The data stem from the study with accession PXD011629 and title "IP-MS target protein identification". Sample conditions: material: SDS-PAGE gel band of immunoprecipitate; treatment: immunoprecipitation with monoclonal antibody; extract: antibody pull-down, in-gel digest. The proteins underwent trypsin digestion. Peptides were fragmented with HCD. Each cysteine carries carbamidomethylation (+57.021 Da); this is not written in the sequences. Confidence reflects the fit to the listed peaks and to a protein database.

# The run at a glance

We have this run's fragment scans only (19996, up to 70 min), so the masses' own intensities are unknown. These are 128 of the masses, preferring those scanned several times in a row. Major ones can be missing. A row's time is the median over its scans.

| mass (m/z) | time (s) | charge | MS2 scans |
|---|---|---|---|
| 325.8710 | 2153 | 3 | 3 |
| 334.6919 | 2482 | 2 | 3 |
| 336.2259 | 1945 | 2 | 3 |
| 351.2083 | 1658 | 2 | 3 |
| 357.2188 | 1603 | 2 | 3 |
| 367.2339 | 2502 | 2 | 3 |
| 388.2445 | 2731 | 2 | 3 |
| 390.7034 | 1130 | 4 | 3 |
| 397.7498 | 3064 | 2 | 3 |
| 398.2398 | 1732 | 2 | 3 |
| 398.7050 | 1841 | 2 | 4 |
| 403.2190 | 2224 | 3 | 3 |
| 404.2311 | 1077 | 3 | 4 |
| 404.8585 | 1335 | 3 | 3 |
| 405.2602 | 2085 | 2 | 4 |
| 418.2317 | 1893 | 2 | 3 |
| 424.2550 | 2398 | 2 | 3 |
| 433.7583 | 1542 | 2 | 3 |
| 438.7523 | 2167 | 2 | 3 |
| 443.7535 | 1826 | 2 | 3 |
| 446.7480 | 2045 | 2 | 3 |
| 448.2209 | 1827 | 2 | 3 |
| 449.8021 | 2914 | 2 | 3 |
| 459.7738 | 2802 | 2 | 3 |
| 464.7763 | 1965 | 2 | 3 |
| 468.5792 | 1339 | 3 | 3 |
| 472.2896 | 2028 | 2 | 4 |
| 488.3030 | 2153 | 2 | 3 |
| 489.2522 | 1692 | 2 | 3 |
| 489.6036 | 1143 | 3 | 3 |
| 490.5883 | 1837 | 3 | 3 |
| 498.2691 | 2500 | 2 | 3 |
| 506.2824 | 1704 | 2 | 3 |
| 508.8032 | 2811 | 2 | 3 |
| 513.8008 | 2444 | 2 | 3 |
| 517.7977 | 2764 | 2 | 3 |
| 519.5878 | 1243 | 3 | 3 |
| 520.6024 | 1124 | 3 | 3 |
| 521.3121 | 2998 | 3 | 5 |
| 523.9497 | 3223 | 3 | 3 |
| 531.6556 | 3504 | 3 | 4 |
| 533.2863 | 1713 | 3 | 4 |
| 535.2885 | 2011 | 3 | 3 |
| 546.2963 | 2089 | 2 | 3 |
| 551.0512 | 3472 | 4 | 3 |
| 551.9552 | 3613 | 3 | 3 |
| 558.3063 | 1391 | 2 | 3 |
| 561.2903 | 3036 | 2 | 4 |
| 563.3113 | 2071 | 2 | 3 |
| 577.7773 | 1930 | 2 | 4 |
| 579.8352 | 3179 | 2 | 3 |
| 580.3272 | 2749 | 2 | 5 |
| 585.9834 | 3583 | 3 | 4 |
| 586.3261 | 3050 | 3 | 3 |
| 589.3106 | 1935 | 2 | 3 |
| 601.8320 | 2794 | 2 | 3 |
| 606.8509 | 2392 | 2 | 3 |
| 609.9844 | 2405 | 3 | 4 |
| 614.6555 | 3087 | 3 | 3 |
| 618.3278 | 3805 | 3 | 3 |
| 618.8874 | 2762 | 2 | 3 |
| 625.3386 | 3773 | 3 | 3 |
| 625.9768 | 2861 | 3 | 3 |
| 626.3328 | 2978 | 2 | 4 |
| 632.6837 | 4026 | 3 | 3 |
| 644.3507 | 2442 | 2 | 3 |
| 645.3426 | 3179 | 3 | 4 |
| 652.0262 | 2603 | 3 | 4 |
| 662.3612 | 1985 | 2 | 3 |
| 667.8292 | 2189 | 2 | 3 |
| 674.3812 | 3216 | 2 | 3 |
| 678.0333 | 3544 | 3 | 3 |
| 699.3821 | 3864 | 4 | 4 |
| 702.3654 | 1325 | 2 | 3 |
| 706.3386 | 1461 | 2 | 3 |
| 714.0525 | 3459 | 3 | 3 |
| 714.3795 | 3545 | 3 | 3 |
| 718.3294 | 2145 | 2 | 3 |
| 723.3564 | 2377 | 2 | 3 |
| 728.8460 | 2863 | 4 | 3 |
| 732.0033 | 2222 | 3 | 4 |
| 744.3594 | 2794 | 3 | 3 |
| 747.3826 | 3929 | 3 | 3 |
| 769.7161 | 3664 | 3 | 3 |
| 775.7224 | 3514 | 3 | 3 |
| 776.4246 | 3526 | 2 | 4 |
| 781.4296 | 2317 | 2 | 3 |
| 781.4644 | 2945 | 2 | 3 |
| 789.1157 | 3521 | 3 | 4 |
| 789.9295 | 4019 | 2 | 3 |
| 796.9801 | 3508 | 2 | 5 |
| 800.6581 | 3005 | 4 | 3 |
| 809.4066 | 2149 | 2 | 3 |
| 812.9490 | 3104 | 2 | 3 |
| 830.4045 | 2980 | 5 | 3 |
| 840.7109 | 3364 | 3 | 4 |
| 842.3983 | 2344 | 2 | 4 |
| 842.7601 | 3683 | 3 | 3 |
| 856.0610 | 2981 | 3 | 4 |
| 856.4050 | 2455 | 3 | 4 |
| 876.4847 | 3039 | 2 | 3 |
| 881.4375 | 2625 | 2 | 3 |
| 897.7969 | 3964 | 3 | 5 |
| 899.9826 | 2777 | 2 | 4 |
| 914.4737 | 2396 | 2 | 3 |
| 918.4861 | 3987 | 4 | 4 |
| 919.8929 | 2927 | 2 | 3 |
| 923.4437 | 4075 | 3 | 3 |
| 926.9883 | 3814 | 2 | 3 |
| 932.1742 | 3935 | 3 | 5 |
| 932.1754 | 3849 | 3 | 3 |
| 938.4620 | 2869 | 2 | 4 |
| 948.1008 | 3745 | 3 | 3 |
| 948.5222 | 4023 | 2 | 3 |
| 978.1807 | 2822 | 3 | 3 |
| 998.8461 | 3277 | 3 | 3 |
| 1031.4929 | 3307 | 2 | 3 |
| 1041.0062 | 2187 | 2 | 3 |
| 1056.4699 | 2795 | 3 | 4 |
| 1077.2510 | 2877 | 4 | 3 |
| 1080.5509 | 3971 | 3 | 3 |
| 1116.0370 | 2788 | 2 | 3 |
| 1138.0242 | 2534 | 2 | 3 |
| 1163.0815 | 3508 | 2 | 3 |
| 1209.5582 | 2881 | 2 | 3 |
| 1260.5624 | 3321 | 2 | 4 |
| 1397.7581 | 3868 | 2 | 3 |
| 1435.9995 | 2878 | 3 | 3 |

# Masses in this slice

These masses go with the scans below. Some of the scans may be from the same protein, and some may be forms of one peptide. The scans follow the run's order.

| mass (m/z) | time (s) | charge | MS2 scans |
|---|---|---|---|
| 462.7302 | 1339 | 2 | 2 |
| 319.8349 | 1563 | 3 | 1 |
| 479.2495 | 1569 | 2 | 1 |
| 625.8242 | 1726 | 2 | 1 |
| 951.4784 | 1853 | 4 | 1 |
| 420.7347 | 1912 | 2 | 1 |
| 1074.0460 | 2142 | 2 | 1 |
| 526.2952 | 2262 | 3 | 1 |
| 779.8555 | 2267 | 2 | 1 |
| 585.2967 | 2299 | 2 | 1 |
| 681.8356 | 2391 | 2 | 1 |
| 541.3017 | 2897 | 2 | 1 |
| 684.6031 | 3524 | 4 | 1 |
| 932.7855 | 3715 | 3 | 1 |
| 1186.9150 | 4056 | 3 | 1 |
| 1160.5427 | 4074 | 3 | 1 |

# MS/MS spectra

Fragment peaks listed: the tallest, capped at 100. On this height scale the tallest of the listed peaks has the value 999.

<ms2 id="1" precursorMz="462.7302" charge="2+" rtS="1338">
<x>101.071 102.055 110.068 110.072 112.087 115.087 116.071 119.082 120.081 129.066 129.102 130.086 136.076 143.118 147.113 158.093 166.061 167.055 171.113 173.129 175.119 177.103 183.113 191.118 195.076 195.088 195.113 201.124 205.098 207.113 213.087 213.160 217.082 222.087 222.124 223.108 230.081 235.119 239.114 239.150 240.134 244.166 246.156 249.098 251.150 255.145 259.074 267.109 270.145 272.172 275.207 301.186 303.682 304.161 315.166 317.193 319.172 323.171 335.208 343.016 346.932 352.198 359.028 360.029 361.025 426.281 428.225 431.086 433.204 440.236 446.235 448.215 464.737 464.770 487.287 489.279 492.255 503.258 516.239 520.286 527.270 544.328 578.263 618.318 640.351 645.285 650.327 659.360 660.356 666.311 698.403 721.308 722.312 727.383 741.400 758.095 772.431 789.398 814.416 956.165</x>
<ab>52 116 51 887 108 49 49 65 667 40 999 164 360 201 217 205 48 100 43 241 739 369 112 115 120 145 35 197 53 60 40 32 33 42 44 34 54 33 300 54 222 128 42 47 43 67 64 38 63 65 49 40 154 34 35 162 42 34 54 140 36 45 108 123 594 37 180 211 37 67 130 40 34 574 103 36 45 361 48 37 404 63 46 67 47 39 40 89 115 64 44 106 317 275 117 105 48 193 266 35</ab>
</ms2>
Assignments: no assignments
Ranked matches: no reliable match

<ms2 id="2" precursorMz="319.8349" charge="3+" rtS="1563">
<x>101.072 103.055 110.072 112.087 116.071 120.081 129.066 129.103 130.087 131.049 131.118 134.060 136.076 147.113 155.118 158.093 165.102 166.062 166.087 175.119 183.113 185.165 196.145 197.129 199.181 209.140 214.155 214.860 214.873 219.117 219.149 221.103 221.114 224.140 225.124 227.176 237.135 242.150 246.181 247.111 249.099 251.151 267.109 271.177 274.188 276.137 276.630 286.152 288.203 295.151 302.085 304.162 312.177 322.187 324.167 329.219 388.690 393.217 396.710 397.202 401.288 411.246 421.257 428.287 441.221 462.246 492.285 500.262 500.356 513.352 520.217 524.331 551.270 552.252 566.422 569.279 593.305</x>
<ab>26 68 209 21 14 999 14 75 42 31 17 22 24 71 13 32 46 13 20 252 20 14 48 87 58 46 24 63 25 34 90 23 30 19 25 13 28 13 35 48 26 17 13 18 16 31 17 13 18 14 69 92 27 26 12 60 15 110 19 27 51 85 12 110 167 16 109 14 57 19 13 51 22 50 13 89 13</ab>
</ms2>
Assignments: 101.072 Imm-Q; 110.072 Imm-H; 112.087 Imm-R-NH3; 120.081 Imm-F; 158.093 y1-NH3; 175.119 y1; 214.155 internal QL-CO; 221.114 y3^2; 242.150 internal QL; 249.099 internal HE-H2O; 267.109 internal HE; 276.137 b2; 276.630 y4-NH3^2; 286.152 y2-H2O; 304.162 y2; 396.710 y6-H2O^2; 397.202 y6-NH3^2; 441.221 y3; 551.270 y4-H2O; 552.252 y4-NH3; 569.279 y4
Ranked matches: {"FQLQHER": "95%"}
Source protein: Mitochondrial thiamine pyrophosphate carrier (SLC25A19, Q9HC21, Homo sapiens)

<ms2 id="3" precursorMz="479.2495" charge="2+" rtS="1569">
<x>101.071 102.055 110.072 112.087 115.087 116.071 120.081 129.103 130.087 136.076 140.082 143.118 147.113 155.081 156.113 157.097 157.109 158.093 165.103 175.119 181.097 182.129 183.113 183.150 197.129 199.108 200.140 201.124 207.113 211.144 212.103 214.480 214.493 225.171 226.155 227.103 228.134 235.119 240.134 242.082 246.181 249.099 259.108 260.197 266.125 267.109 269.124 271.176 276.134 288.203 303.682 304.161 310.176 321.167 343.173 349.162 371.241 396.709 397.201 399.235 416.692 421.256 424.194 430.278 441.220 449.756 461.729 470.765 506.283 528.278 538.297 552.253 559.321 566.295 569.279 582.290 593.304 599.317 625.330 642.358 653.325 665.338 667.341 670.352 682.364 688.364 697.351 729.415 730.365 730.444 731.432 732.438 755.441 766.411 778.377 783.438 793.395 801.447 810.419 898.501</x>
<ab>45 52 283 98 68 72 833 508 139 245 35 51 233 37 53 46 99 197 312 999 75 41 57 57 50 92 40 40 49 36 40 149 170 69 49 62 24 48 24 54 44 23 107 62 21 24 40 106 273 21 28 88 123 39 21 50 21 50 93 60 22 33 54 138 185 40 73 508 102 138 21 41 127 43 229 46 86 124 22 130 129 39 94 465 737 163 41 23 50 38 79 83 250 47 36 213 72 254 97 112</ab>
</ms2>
Same neutral mass as scan 2, in a different charge state and at about the same time. Shared peaks include scan 2's b2, y1, y2, y3 and y4.
Assignments: 101.071 Imm-Q; 102.055 Imm-E; 110.072 Imm-H; 112.087 Imm-R-NH3; 120.081 Imm-F; 157.109 y1-H2O; 158.093 y1-NH3; 175.119 y1; 259.108 b2-NH3; 276.134 b2; 304.161 y2; 396.709 y6-H2O^2; 397.201 y6-NH3^2; 424.194 y3-NH3; 441.220 y3; 552.253 y4-NH3; 569.279 y4; 665.338 y5-NH3; 682.364 y5; 793.395 y6-NH3; 810.419 y6
Ranked matches: {"FQLQHER": "99%"}
Source protein: Mitochondrial thiamine pyrophosphate carrier (SLC25A19, Q9HC21, Homo sapiens)

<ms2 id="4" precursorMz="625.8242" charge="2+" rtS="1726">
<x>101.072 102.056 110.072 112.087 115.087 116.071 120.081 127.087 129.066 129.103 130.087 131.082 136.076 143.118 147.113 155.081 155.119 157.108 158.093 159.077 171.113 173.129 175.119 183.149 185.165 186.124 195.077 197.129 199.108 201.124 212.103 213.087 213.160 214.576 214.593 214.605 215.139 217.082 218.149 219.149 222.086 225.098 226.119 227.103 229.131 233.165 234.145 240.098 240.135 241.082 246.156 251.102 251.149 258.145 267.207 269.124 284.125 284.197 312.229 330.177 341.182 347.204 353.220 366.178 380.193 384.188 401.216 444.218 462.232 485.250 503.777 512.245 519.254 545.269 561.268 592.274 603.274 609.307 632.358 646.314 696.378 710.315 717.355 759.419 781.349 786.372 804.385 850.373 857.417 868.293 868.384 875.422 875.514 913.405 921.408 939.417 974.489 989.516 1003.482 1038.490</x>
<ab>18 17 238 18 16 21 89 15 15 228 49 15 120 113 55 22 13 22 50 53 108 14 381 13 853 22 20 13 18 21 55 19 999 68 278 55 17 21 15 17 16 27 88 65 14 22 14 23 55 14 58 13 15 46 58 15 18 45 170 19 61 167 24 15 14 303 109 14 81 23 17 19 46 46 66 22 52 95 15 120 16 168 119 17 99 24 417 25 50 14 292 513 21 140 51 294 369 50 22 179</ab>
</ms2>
Assignments: 112.087 Imm-R-NH3; 131.082 internal AS-CO; 143.118 internal VA-CO; 157.108 y1-H2O; 158.093 y1-NH3; 159.077 internal AS; 171.113 internal VA; 175.119 y1; 185.165 a2; 213.160 b2; 217.082 internal DT; 229.131 y2-NH3; 240.135 internal VAS-H2O; 246.156 y2; 258.145 internal VAS; 284.197 internal LVA; 312.229 b3; 330.177 y3-NH3; 347.204 y3; 444.218 y4-H2O; 462.232 y4; 545.269 y5-CH4SO; 646.314 y6-CH4SO; 710.315 y6; 717.355 y7-CH4SO; 781.349 y7; 804.385 y8-CH4SO; 850.373 y8-H2O; 868.384 y8; 875.422 y9-CH4SO; 921.408 y9-H2O; 939.417 y9; 974.489 y10-CH4SO; 1038.490 y10
Ranked matches: {"VLVASATM(+15.99)DTAR": "99%"}
Source protein: Pre-mRNA-splicing factor ATP-dependent RNA helicase DHX16 (DHX16, O60231, Homo sapiens)

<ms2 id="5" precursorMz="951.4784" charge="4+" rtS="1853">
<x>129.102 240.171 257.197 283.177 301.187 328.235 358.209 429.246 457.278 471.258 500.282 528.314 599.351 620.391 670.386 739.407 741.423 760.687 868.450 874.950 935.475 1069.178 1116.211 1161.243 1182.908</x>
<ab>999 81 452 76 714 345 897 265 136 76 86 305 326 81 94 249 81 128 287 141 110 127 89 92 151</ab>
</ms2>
Assignments: 129.102 b2^2; 240.171 b2-NH3; 257.197 b2; 283.177 y3-H2O; 301.187 y3; 328.235 b3; 358.209 y4; 429.246 y5; 457.278 b4; 500.282 y6; 528.314 b5; 599.351 b6; 670.386 b7; 739.407 y9; 741.423 b8; 868.450 y10; 874.950 y18^2
Ranked matches: {"KKAEAAAAAM(+15.99)ATPARPGEAEDAAERPLQDEPAAAAGPGK at M+1": "75%", "KKAEAAAAAMATPARP(+15.99)GEAEDAAERPLQDEPAAAAGPGK at M+1": "10%"}
The doubt is over which residue is modified.
Source protein: Zinc finger CCHC domain-containing protein 3 (ZCCHC3, Q9NUD5, Homo sapiens)

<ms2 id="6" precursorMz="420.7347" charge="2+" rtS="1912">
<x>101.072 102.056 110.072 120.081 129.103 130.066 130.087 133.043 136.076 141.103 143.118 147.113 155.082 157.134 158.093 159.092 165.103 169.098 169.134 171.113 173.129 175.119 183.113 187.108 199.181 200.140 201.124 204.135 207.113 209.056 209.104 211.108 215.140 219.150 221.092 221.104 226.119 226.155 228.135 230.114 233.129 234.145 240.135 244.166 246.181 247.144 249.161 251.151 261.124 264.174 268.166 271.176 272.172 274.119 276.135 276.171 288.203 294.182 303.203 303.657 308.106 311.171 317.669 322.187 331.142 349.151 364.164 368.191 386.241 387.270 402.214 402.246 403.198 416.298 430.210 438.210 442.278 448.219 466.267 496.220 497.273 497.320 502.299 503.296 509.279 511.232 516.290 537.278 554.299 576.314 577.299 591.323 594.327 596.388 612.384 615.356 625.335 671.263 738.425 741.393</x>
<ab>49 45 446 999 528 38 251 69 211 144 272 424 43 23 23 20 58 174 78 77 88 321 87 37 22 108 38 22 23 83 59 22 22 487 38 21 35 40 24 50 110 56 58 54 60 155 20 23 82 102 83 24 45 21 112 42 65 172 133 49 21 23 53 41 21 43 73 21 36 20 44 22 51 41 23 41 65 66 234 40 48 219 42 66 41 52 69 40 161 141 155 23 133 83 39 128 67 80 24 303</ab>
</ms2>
Assignments: 101.072 Imm-Q; 120.081 Imm-F; 129.103 y1-H2O; 130.087 y1-NH3; 136.076 Imm-Y; 147.113 y1; 219.150 a2; 246.181 y2; 247.144 b2; 303.203 y3; 349.151 internal QYG; 448.219 internal QYGV; 466.267 y4; 496.220 internal FQYG; 577.299 y5-NH3; 594.327 y5; 741.393 y6
Ranked matches: {"VFQYGVK": "99%"}
Source protein: Chitobiosyldiphosphodolichol beta-mannosyltransferase (ALG1, Q9BT22, Homo sapiens)

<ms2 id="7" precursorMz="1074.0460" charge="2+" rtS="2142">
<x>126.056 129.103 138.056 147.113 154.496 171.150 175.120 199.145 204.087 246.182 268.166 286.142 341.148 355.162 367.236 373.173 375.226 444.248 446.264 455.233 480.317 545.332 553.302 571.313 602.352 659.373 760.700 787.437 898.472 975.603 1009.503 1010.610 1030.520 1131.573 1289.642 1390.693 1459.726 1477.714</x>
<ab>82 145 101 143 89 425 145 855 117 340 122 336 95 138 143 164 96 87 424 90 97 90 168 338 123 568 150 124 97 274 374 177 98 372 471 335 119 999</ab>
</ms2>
Assignments: 129.103 y1-H2O; 147.113 y1; 171.150 a2; 199.145 b2; 246.182 y2; 286.142 internal LGD; 373.173 internal LGDS; 375.226 y3; 446.264 y4; 545.332 y5; 553.302 b6-H2O; 571.313 b6; 602.352 y6; 659.373 y7; 787.437 y8; 898.472 y9-NH3; 1030.520 y10; 1131.573 y11; 1289.642 y13; 1390.693 y14; 1459.726 y15-H2O; 1477.714 y15
Ranked matches: {"VVLGDSVSTGTTDQQGGVAEVK": "99%"}
Source protein: Guided entry of tail-anchored proteins factor CAMLG (CAMLG, P49069, Homo sapiens)

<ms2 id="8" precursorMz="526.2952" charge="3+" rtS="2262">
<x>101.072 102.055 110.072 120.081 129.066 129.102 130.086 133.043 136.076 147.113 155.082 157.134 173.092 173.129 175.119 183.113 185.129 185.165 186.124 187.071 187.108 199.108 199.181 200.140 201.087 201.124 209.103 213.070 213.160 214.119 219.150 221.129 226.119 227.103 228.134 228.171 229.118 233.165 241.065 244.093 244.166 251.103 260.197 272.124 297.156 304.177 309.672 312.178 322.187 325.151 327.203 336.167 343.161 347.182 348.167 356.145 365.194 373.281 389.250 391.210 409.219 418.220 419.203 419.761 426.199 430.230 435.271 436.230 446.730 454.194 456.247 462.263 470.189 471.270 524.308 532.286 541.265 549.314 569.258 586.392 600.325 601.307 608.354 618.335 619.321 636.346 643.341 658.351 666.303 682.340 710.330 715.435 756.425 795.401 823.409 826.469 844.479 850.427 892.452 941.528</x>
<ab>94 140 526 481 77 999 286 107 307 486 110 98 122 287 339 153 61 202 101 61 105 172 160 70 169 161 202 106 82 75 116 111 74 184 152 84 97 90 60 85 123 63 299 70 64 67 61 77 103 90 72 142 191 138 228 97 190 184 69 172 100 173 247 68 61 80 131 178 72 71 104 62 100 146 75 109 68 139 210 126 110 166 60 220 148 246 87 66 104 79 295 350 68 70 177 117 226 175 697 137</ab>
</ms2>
Assignments: 101.072 a1; 102.055 Imm-E; 110.072 Imm-H; 129.102 y1-H2O; 130.086 y1-NH3; 147.113 y1; 200.140 a2; 228.134 b2; 260.197 y2; 309.672 b6-H2O^2; 322.187 internal HAL; 325.151 internal ENV-H2O; 327.203 internal NVI; 343.161 internal ENV; 347.182 b3-H2O; 348.167 b3-NH3; 356.145 internal PEE; 365.194 b3; 373.281 y3; 409.219 internal HALS; 418.220 b4-H2O; 419.203 b4-NH3; 436.230 b4; 456.247 internal ENVI; 462.263 y8-H2O^2; 470.189 internal PEEN; 471.270 y8^2; 532.286 b5-NH3; 549.314 b5; 569.258 internal PEENV; 586.392 y5; 608.354 a6; 618.335 b6-H2O; 619.321 b6-NH3; 636.346 b6; 682.340 internal PEENVI; 715.435 y6; 826.469 y7-H2O; 844.479 y7; 941.528 y8
Ranked matches: {"QVHALSPEENVIIK": "99%"}
Source protein: DNA damage-regulated autophagy modulator protein 2 (DRAM2, Q6UX65, Homo sapiens)

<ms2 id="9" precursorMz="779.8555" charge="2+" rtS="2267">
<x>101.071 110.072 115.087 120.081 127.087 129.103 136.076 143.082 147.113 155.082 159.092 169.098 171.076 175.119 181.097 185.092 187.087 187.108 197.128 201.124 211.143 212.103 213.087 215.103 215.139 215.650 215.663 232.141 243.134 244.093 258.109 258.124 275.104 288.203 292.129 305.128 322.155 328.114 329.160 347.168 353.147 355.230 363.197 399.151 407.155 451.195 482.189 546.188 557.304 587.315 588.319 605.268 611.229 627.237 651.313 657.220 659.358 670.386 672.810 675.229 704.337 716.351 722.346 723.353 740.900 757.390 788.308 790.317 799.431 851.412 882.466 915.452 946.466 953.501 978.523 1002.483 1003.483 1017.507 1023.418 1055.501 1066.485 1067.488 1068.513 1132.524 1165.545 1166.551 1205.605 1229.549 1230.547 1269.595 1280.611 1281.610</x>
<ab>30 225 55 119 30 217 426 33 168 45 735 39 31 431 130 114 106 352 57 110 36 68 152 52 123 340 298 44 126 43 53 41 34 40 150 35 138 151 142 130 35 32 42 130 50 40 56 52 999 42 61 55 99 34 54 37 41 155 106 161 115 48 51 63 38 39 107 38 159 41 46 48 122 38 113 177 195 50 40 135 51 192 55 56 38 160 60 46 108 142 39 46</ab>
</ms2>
Assignments: 175.119 y1; 187.108 a2; 215.103 b2; 328.114 internal PDD; 329.160 y3-H2O; 347.168 y3; 399.151 internal PDDA; 546.188 internal PDDAM(+15.99); 557.304 y5; 670.386 y6; 672.810 y12^2; 675.229 internal PDDAM(+15.99)E; 722.346 y13^2; 799.431 y7; 882.466 y8-CH4SO; 946.466 y8; 953.501 y9-CH4SO; 1017.507 y9; 1132.524 y10; 1229.549 y11-H2O; 1280.611 y12-CH4SO; 1281.610 y12-CH4SO+i
Ranked matches: {"DVPDDAM(+15.99)EIPIGDR": "99%"}
Source protein: Sushi domain-containing protein 1 (SUSD1, Q6UWL2, Homo sapiens)

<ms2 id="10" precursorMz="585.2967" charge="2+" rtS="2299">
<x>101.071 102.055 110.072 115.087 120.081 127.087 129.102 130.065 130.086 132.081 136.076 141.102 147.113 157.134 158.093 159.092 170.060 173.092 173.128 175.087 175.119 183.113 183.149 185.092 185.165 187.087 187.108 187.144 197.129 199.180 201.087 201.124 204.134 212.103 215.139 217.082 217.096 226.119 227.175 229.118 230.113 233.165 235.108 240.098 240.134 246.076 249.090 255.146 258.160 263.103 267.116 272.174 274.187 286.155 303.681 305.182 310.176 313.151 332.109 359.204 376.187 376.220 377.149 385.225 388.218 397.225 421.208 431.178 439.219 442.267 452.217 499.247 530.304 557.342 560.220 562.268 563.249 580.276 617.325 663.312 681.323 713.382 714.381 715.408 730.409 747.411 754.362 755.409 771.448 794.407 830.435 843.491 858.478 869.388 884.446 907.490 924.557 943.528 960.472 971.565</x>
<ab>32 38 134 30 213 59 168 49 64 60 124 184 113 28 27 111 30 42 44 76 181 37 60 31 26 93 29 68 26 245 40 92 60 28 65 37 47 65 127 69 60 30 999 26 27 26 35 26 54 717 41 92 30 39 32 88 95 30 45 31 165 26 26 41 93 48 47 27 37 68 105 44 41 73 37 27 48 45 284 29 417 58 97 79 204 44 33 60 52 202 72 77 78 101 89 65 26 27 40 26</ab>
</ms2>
Assignments: 101.071 Imm-Q; 120.081 Imm-F; 129.102 y1-H2O; 130.086 y1-NH3; 147.113 y1; 187.108 y2-NH3; 204.134 y2; 235.108 a2; 263.103 b2; 305.182 y3; 376.187 b3; 377.149 internal TQM(+15.99); 388.218 y4-CH4SO; 452.217 y4; 562.268 y5-H2O; 563.249 y5-NH3; 580.276 y5; 617.325 y6-CH4SO; 663.312 y6-H2O; 681.323 y6; 730.409 y7-CH4SO; 794.407 y7; 843.491 y8-CH4SO; 907.490 y8
Ranked matches: {"DFLITQM(+15.99)TGK": "99%"}
Source protein: Large ribosomal subunit protein mL44 (MRPL44, Q9H9J2, Homo sapiens)

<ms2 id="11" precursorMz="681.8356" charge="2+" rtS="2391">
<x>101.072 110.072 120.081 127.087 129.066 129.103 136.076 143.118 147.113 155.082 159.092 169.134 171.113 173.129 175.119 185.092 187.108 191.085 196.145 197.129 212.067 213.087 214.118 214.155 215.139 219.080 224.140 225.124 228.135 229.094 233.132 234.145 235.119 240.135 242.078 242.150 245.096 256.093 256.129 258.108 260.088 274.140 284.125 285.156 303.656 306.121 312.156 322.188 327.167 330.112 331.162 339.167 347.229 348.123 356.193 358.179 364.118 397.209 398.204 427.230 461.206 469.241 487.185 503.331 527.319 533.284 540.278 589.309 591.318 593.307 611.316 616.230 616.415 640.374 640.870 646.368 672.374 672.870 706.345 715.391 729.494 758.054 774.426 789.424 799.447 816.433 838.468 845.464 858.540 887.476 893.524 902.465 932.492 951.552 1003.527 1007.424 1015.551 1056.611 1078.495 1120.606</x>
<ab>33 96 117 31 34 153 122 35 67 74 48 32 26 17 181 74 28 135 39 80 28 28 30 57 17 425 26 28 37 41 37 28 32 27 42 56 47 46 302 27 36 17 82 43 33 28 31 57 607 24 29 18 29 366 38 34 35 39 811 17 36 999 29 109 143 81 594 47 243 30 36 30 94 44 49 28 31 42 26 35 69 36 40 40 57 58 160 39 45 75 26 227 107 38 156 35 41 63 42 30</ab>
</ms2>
Assignments: 129.103 y1-H2O; 147.113 y1; 155.082 b2-CH4SO; 191.085 a2; 219.080 b2; 234.145 y2; 284.125 b3-CH4SO; 330.112 b3-H2O; 347.229 y3; 348.123 b3; 397.209 b4-CH4SO; 461.206 b4; 527.319 y5-CH4SO; 591.318 y5; 706.345 y6; 838.468 y8-CH4SO; 902.465 y8; 951.552 y9-CH4SO; 1015.551 y9
Ranked matches: {"M(+15.99)AELPVDPM(+15.99)LSK": "99%"}
Source protein: Pre-mRNA-splicing factor ATP-dependent RNA helicase DHX16 (DHX16, O60231, Homo sapiens)

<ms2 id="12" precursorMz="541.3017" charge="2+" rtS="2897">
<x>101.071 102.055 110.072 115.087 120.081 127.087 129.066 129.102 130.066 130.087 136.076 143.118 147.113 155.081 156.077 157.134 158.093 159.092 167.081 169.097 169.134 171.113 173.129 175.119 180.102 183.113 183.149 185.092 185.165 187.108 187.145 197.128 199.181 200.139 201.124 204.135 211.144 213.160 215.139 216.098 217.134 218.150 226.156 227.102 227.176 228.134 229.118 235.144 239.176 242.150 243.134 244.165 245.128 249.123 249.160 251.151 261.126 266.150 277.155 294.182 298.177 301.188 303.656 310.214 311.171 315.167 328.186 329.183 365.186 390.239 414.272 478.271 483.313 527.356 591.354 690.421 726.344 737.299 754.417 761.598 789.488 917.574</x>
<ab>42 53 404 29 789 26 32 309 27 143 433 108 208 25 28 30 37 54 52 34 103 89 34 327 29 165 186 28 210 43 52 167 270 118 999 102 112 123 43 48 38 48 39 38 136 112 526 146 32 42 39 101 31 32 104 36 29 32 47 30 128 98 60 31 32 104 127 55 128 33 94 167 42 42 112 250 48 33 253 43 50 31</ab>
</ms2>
Assignments: 129.102 y1-H2O; 130.087 y1-NH3; 136.076 Imm-Y; 147.113 y1; 200.139 y2-H2O; 201.124 a2; 218.150 y2; 229.118 b2; 301.188 y3-CH4SO; 328.186 b3; 365.186 y3; 390.239 internal YIL; 414.272 y4-CH4SO; 478.271 y4; 527.356 y5-CH4SO; 591.354 y5; 690.421 y6-CH4SO; 754.417 y6; 789.488 y7-CH4SO
Ranked matches: {"DLVYILM(+15.99)AK": "99%"}
Source protein: Integrator complex subunit 8 (INTS8, Q75QN2, Homo sapiens)

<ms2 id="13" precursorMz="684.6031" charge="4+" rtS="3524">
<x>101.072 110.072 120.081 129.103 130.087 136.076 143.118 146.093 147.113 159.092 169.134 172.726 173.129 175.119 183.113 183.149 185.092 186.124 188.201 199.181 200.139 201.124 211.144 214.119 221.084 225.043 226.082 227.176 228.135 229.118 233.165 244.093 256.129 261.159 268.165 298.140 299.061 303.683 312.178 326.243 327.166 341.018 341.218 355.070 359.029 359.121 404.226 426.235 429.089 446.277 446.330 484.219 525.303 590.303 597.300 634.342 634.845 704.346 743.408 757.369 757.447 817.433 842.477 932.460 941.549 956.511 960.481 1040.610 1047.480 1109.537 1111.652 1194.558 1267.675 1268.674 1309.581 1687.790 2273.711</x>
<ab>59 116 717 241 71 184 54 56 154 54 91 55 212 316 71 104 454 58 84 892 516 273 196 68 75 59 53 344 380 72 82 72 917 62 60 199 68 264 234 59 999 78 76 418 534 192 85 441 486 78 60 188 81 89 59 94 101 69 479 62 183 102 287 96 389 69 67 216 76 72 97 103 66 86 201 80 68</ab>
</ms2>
Assignments: 101.072 Imm-Q; 110.072 Imm-H; 120.081 Imm-F; 159.092 Imm-W; 175.119 y1; 199.181 a2; 227.176 b2; 228.135 internal VAG; 341.218 b3; 404.226 y3; 590.303 y4; 704.346 y5; 817.433 y6; 932.460 y7; 1047.480 y8; 1194.558 y9; 1309.581 y10; 1687.790 y14
Ranked matches: {"IINLSSLAHVAGHIDFDDLNWQTR": "99%"}
Source protein: Retinol dehydrogenase 13 (RDH13, Q8NBN7, Homo sapiens)

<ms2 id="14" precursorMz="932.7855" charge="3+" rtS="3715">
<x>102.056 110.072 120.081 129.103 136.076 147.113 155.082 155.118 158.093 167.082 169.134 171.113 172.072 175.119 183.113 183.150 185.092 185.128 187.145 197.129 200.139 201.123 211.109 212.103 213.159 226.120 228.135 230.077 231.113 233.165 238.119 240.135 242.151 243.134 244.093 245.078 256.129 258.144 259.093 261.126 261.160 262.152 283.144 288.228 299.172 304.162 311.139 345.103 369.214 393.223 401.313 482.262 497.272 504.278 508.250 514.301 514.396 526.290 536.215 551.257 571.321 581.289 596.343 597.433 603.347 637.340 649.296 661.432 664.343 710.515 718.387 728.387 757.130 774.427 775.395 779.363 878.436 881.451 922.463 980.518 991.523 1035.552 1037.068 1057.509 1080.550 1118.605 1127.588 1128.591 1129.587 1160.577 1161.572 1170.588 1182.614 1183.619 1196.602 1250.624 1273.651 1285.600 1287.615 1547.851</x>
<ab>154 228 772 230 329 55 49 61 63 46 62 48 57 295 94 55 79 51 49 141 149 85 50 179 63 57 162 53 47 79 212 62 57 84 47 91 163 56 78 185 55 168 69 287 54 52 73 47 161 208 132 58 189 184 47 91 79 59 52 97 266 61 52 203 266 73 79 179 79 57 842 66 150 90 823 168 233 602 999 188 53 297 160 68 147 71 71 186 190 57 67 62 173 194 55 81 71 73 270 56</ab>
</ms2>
Assignments: 102.056 a1; 120.081 Imm-F; 158.093 y1-NH3; 175.119 y1; 240.135 b2-H2O; 258.144 b2; 262.152 y2; 482.262 b4-H2O; 504.278 y4; 603.347 y5; 728.387 b6; 775.395 y7; 922.463 y8; 1035.552 y9; 1057.509 b9; 1170.588 b10; 1182.614 y10; 1183.619 y10+i
Ranked matches: {"EKLEDLEAELADEEFLFGDVELSR": "99%"}
Source protein: Pre-mRNA-splicing factor ATP-dependent RNA helicase DHX16 (DHX16, O60231, Homo sapiens)

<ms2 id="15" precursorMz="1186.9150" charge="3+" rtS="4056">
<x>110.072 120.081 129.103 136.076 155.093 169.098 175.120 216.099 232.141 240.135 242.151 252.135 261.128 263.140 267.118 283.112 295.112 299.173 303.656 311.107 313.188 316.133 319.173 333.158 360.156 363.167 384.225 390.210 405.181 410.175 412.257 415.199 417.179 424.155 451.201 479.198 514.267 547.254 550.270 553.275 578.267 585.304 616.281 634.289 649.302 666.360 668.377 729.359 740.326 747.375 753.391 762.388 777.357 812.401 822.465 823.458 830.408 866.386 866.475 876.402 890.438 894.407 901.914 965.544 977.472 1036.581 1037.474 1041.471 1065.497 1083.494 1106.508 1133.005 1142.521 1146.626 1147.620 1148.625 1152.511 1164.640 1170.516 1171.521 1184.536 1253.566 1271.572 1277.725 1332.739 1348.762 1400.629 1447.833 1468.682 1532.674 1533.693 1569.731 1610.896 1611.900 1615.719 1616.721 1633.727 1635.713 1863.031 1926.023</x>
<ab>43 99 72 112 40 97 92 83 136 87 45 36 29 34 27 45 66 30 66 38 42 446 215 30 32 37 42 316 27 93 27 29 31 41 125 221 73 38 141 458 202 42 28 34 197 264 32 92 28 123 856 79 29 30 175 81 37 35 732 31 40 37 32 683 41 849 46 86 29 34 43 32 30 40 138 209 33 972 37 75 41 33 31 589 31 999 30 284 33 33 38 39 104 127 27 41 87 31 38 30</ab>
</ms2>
Assignments: 120.081 Imm-F; 136.076 Imm-Y; 169.098 internal PA; 175.120 y1; 216.099 internal ASG; 232.141 y2; 240.135 b2-H2O; 242.151 internal QI; 263.140 internal YV; 267.118 internal MY-CO; 295.112 internal MY; 299.173 internal QAV; 313.188 internal IQA; 319.173 y3; 390.210 y4; 412.257 internal IQAV; 553.275 y5; 649.302 internal PAMYVS; 666.360 y6; 753.391 y7; 866.475 y8; 965.544 y9; 1036.581 y10; 1146.626 y11-H2O; 1147.620 y11-NH3; 1164.640 y11; 1253.566 b21-NH3^2; 1277.725 y12; 1926.023 y18
Ranked matches: {"EKMTQIMFETFSCPAMYVSIQAVLSLYASGR": "90%"}
Source protein: Actin-1 (ACT7_8, A0A8J8YQY4, Zea mays)

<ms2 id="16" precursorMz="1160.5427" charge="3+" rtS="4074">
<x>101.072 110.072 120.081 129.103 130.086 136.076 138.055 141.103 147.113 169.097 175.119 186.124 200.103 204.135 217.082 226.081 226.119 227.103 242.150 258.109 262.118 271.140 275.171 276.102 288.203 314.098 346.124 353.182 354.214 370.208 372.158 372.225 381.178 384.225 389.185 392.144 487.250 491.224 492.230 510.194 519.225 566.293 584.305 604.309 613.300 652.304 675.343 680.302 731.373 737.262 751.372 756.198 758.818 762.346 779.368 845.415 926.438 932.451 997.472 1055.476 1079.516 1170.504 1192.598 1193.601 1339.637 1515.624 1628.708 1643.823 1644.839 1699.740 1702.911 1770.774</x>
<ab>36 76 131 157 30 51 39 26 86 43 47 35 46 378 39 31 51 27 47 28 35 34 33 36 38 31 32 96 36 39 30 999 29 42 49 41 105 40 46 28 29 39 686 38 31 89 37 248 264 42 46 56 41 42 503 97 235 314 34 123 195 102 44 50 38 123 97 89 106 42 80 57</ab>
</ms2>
Assignments: 101.072 Imm-Q; 110.072 Imm-H; 120.081 Imm-F; 129.103 y1-H2O; 130.086 y1-NH3; 141.103 internal PA-CO; 147.113 y1; 169.097 internal PA; 186.124 y2-H2O; 200.103 internal AQ; 204.135 y2; 217.082 internal SE; 226.119 internal PAG; 242.150 internal QL; 262.118 internal NF; 271.140 internal AAQ; 275.171 y3; 276.102 internal QM(+15.99); 346.124 internal SEE; 354.214 y4-H2O; 370.208 internal QLQ; 372.225 y4; 381.178 b7-H2O^2; 384.225 internal NGLV; 389.185 internal LQM(+15.99); 392.144 internal FED; 487.250 y5; 510.194 b4; 566.293 y6-H2O; 584.305 y6; 652.304 a6; 680.302 b6; 731.373 y7; 751.372 a7; 762.346 b7-NH3; 779.368 b7; 845.415 y8; 926.438 b8; 932.451 y9; 1055.476 b9; 1079.516 y10; 1170.504 b10; 1192.598 y11; 1193.601 y11+i; 1339.637 y12; 1515.624 b13; 1628.708 b14; 1644.839 y15-CH4SO; 1699.740 b15; 1770.774 b16
Ranked matches: {"HEENGLVFEDSEELAAQLQM(+15.99)LFSNFPDPAGK at M+1": "98%"}
Source protein: Chitobiosyldiphosphodolichol beta-mannosyltransferase (ALG1, Q9BT22, Homo sapiens)

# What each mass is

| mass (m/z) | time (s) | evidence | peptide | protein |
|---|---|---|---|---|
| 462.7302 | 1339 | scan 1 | unassigned | - |
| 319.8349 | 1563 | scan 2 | FQLQHER | SLC25A19 |
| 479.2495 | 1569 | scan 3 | FQLQHER | SLC25A19 |
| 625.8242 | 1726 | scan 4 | VLVASATM(+15.99)DTAR | DHX16 |
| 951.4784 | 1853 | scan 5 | KKAEAAAAAM(+15.99)ATPARPGEAEDAAERPLQDEPAAAAGPGK at M+1 (site uncertain) | ZCCHC3 |
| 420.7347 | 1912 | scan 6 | VFQYGVK | ALG1 |
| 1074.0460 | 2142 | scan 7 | VVLGDSVSTGTTDQQGGVAEVK | CAMLG |
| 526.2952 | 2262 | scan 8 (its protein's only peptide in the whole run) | QVHALSPEENVIIK | DRAM2 (rests on one peptide) |
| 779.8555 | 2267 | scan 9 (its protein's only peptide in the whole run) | DVPDDAM(+15.99)EIPIGDR | SUSD1 (rests on one peptide) |
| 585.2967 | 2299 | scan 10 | DFLITQM(+15.99)TGK | MRPL44 |
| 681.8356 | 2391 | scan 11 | M(+15.99)AELPVDPM(+15.99)LSK | DHX16 |
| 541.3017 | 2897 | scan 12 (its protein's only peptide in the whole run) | DLVYILM(+15.99)AK | INTS8 (rests on one peptide) |
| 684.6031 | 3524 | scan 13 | IINLSSLAHVAGHIDFDDLNWQTR | RDH13 |
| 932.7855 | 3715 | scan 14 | EKLEDLEAELADEEFLFGDVELSR | DHX16 |
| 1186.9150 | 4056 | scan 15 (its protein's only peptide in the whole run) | EKMTQIMFETFSCPAMYVSIQAVLSLYASGR | Actin-1 (A0A8J8YQY4) (rests on one peptide) |
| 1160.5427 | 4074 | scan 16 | HEENGLVFEDSEELAAQLQM(+15.99)LFSNFPDPAGK at M+1 | ALG1 |

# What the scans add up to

- Scans 4, 11 and 14: 3 peptides of Pre-mRNA-splicing factor ATP-dependent RNA helicase DHX16 (DHX16, O60231, Homo sapiens). These scans cover residues 241-264, 548-559 and 815-826 of its 1041 residues.
- Scans 6 and 16: 2 peptides of Chitobiosyldiphosphodolichol beta-mannosyltransferase (ALG1, Q9BT22, Homo sapiens). These scans cover residues 100-106 and 403-433 of its 464 residues.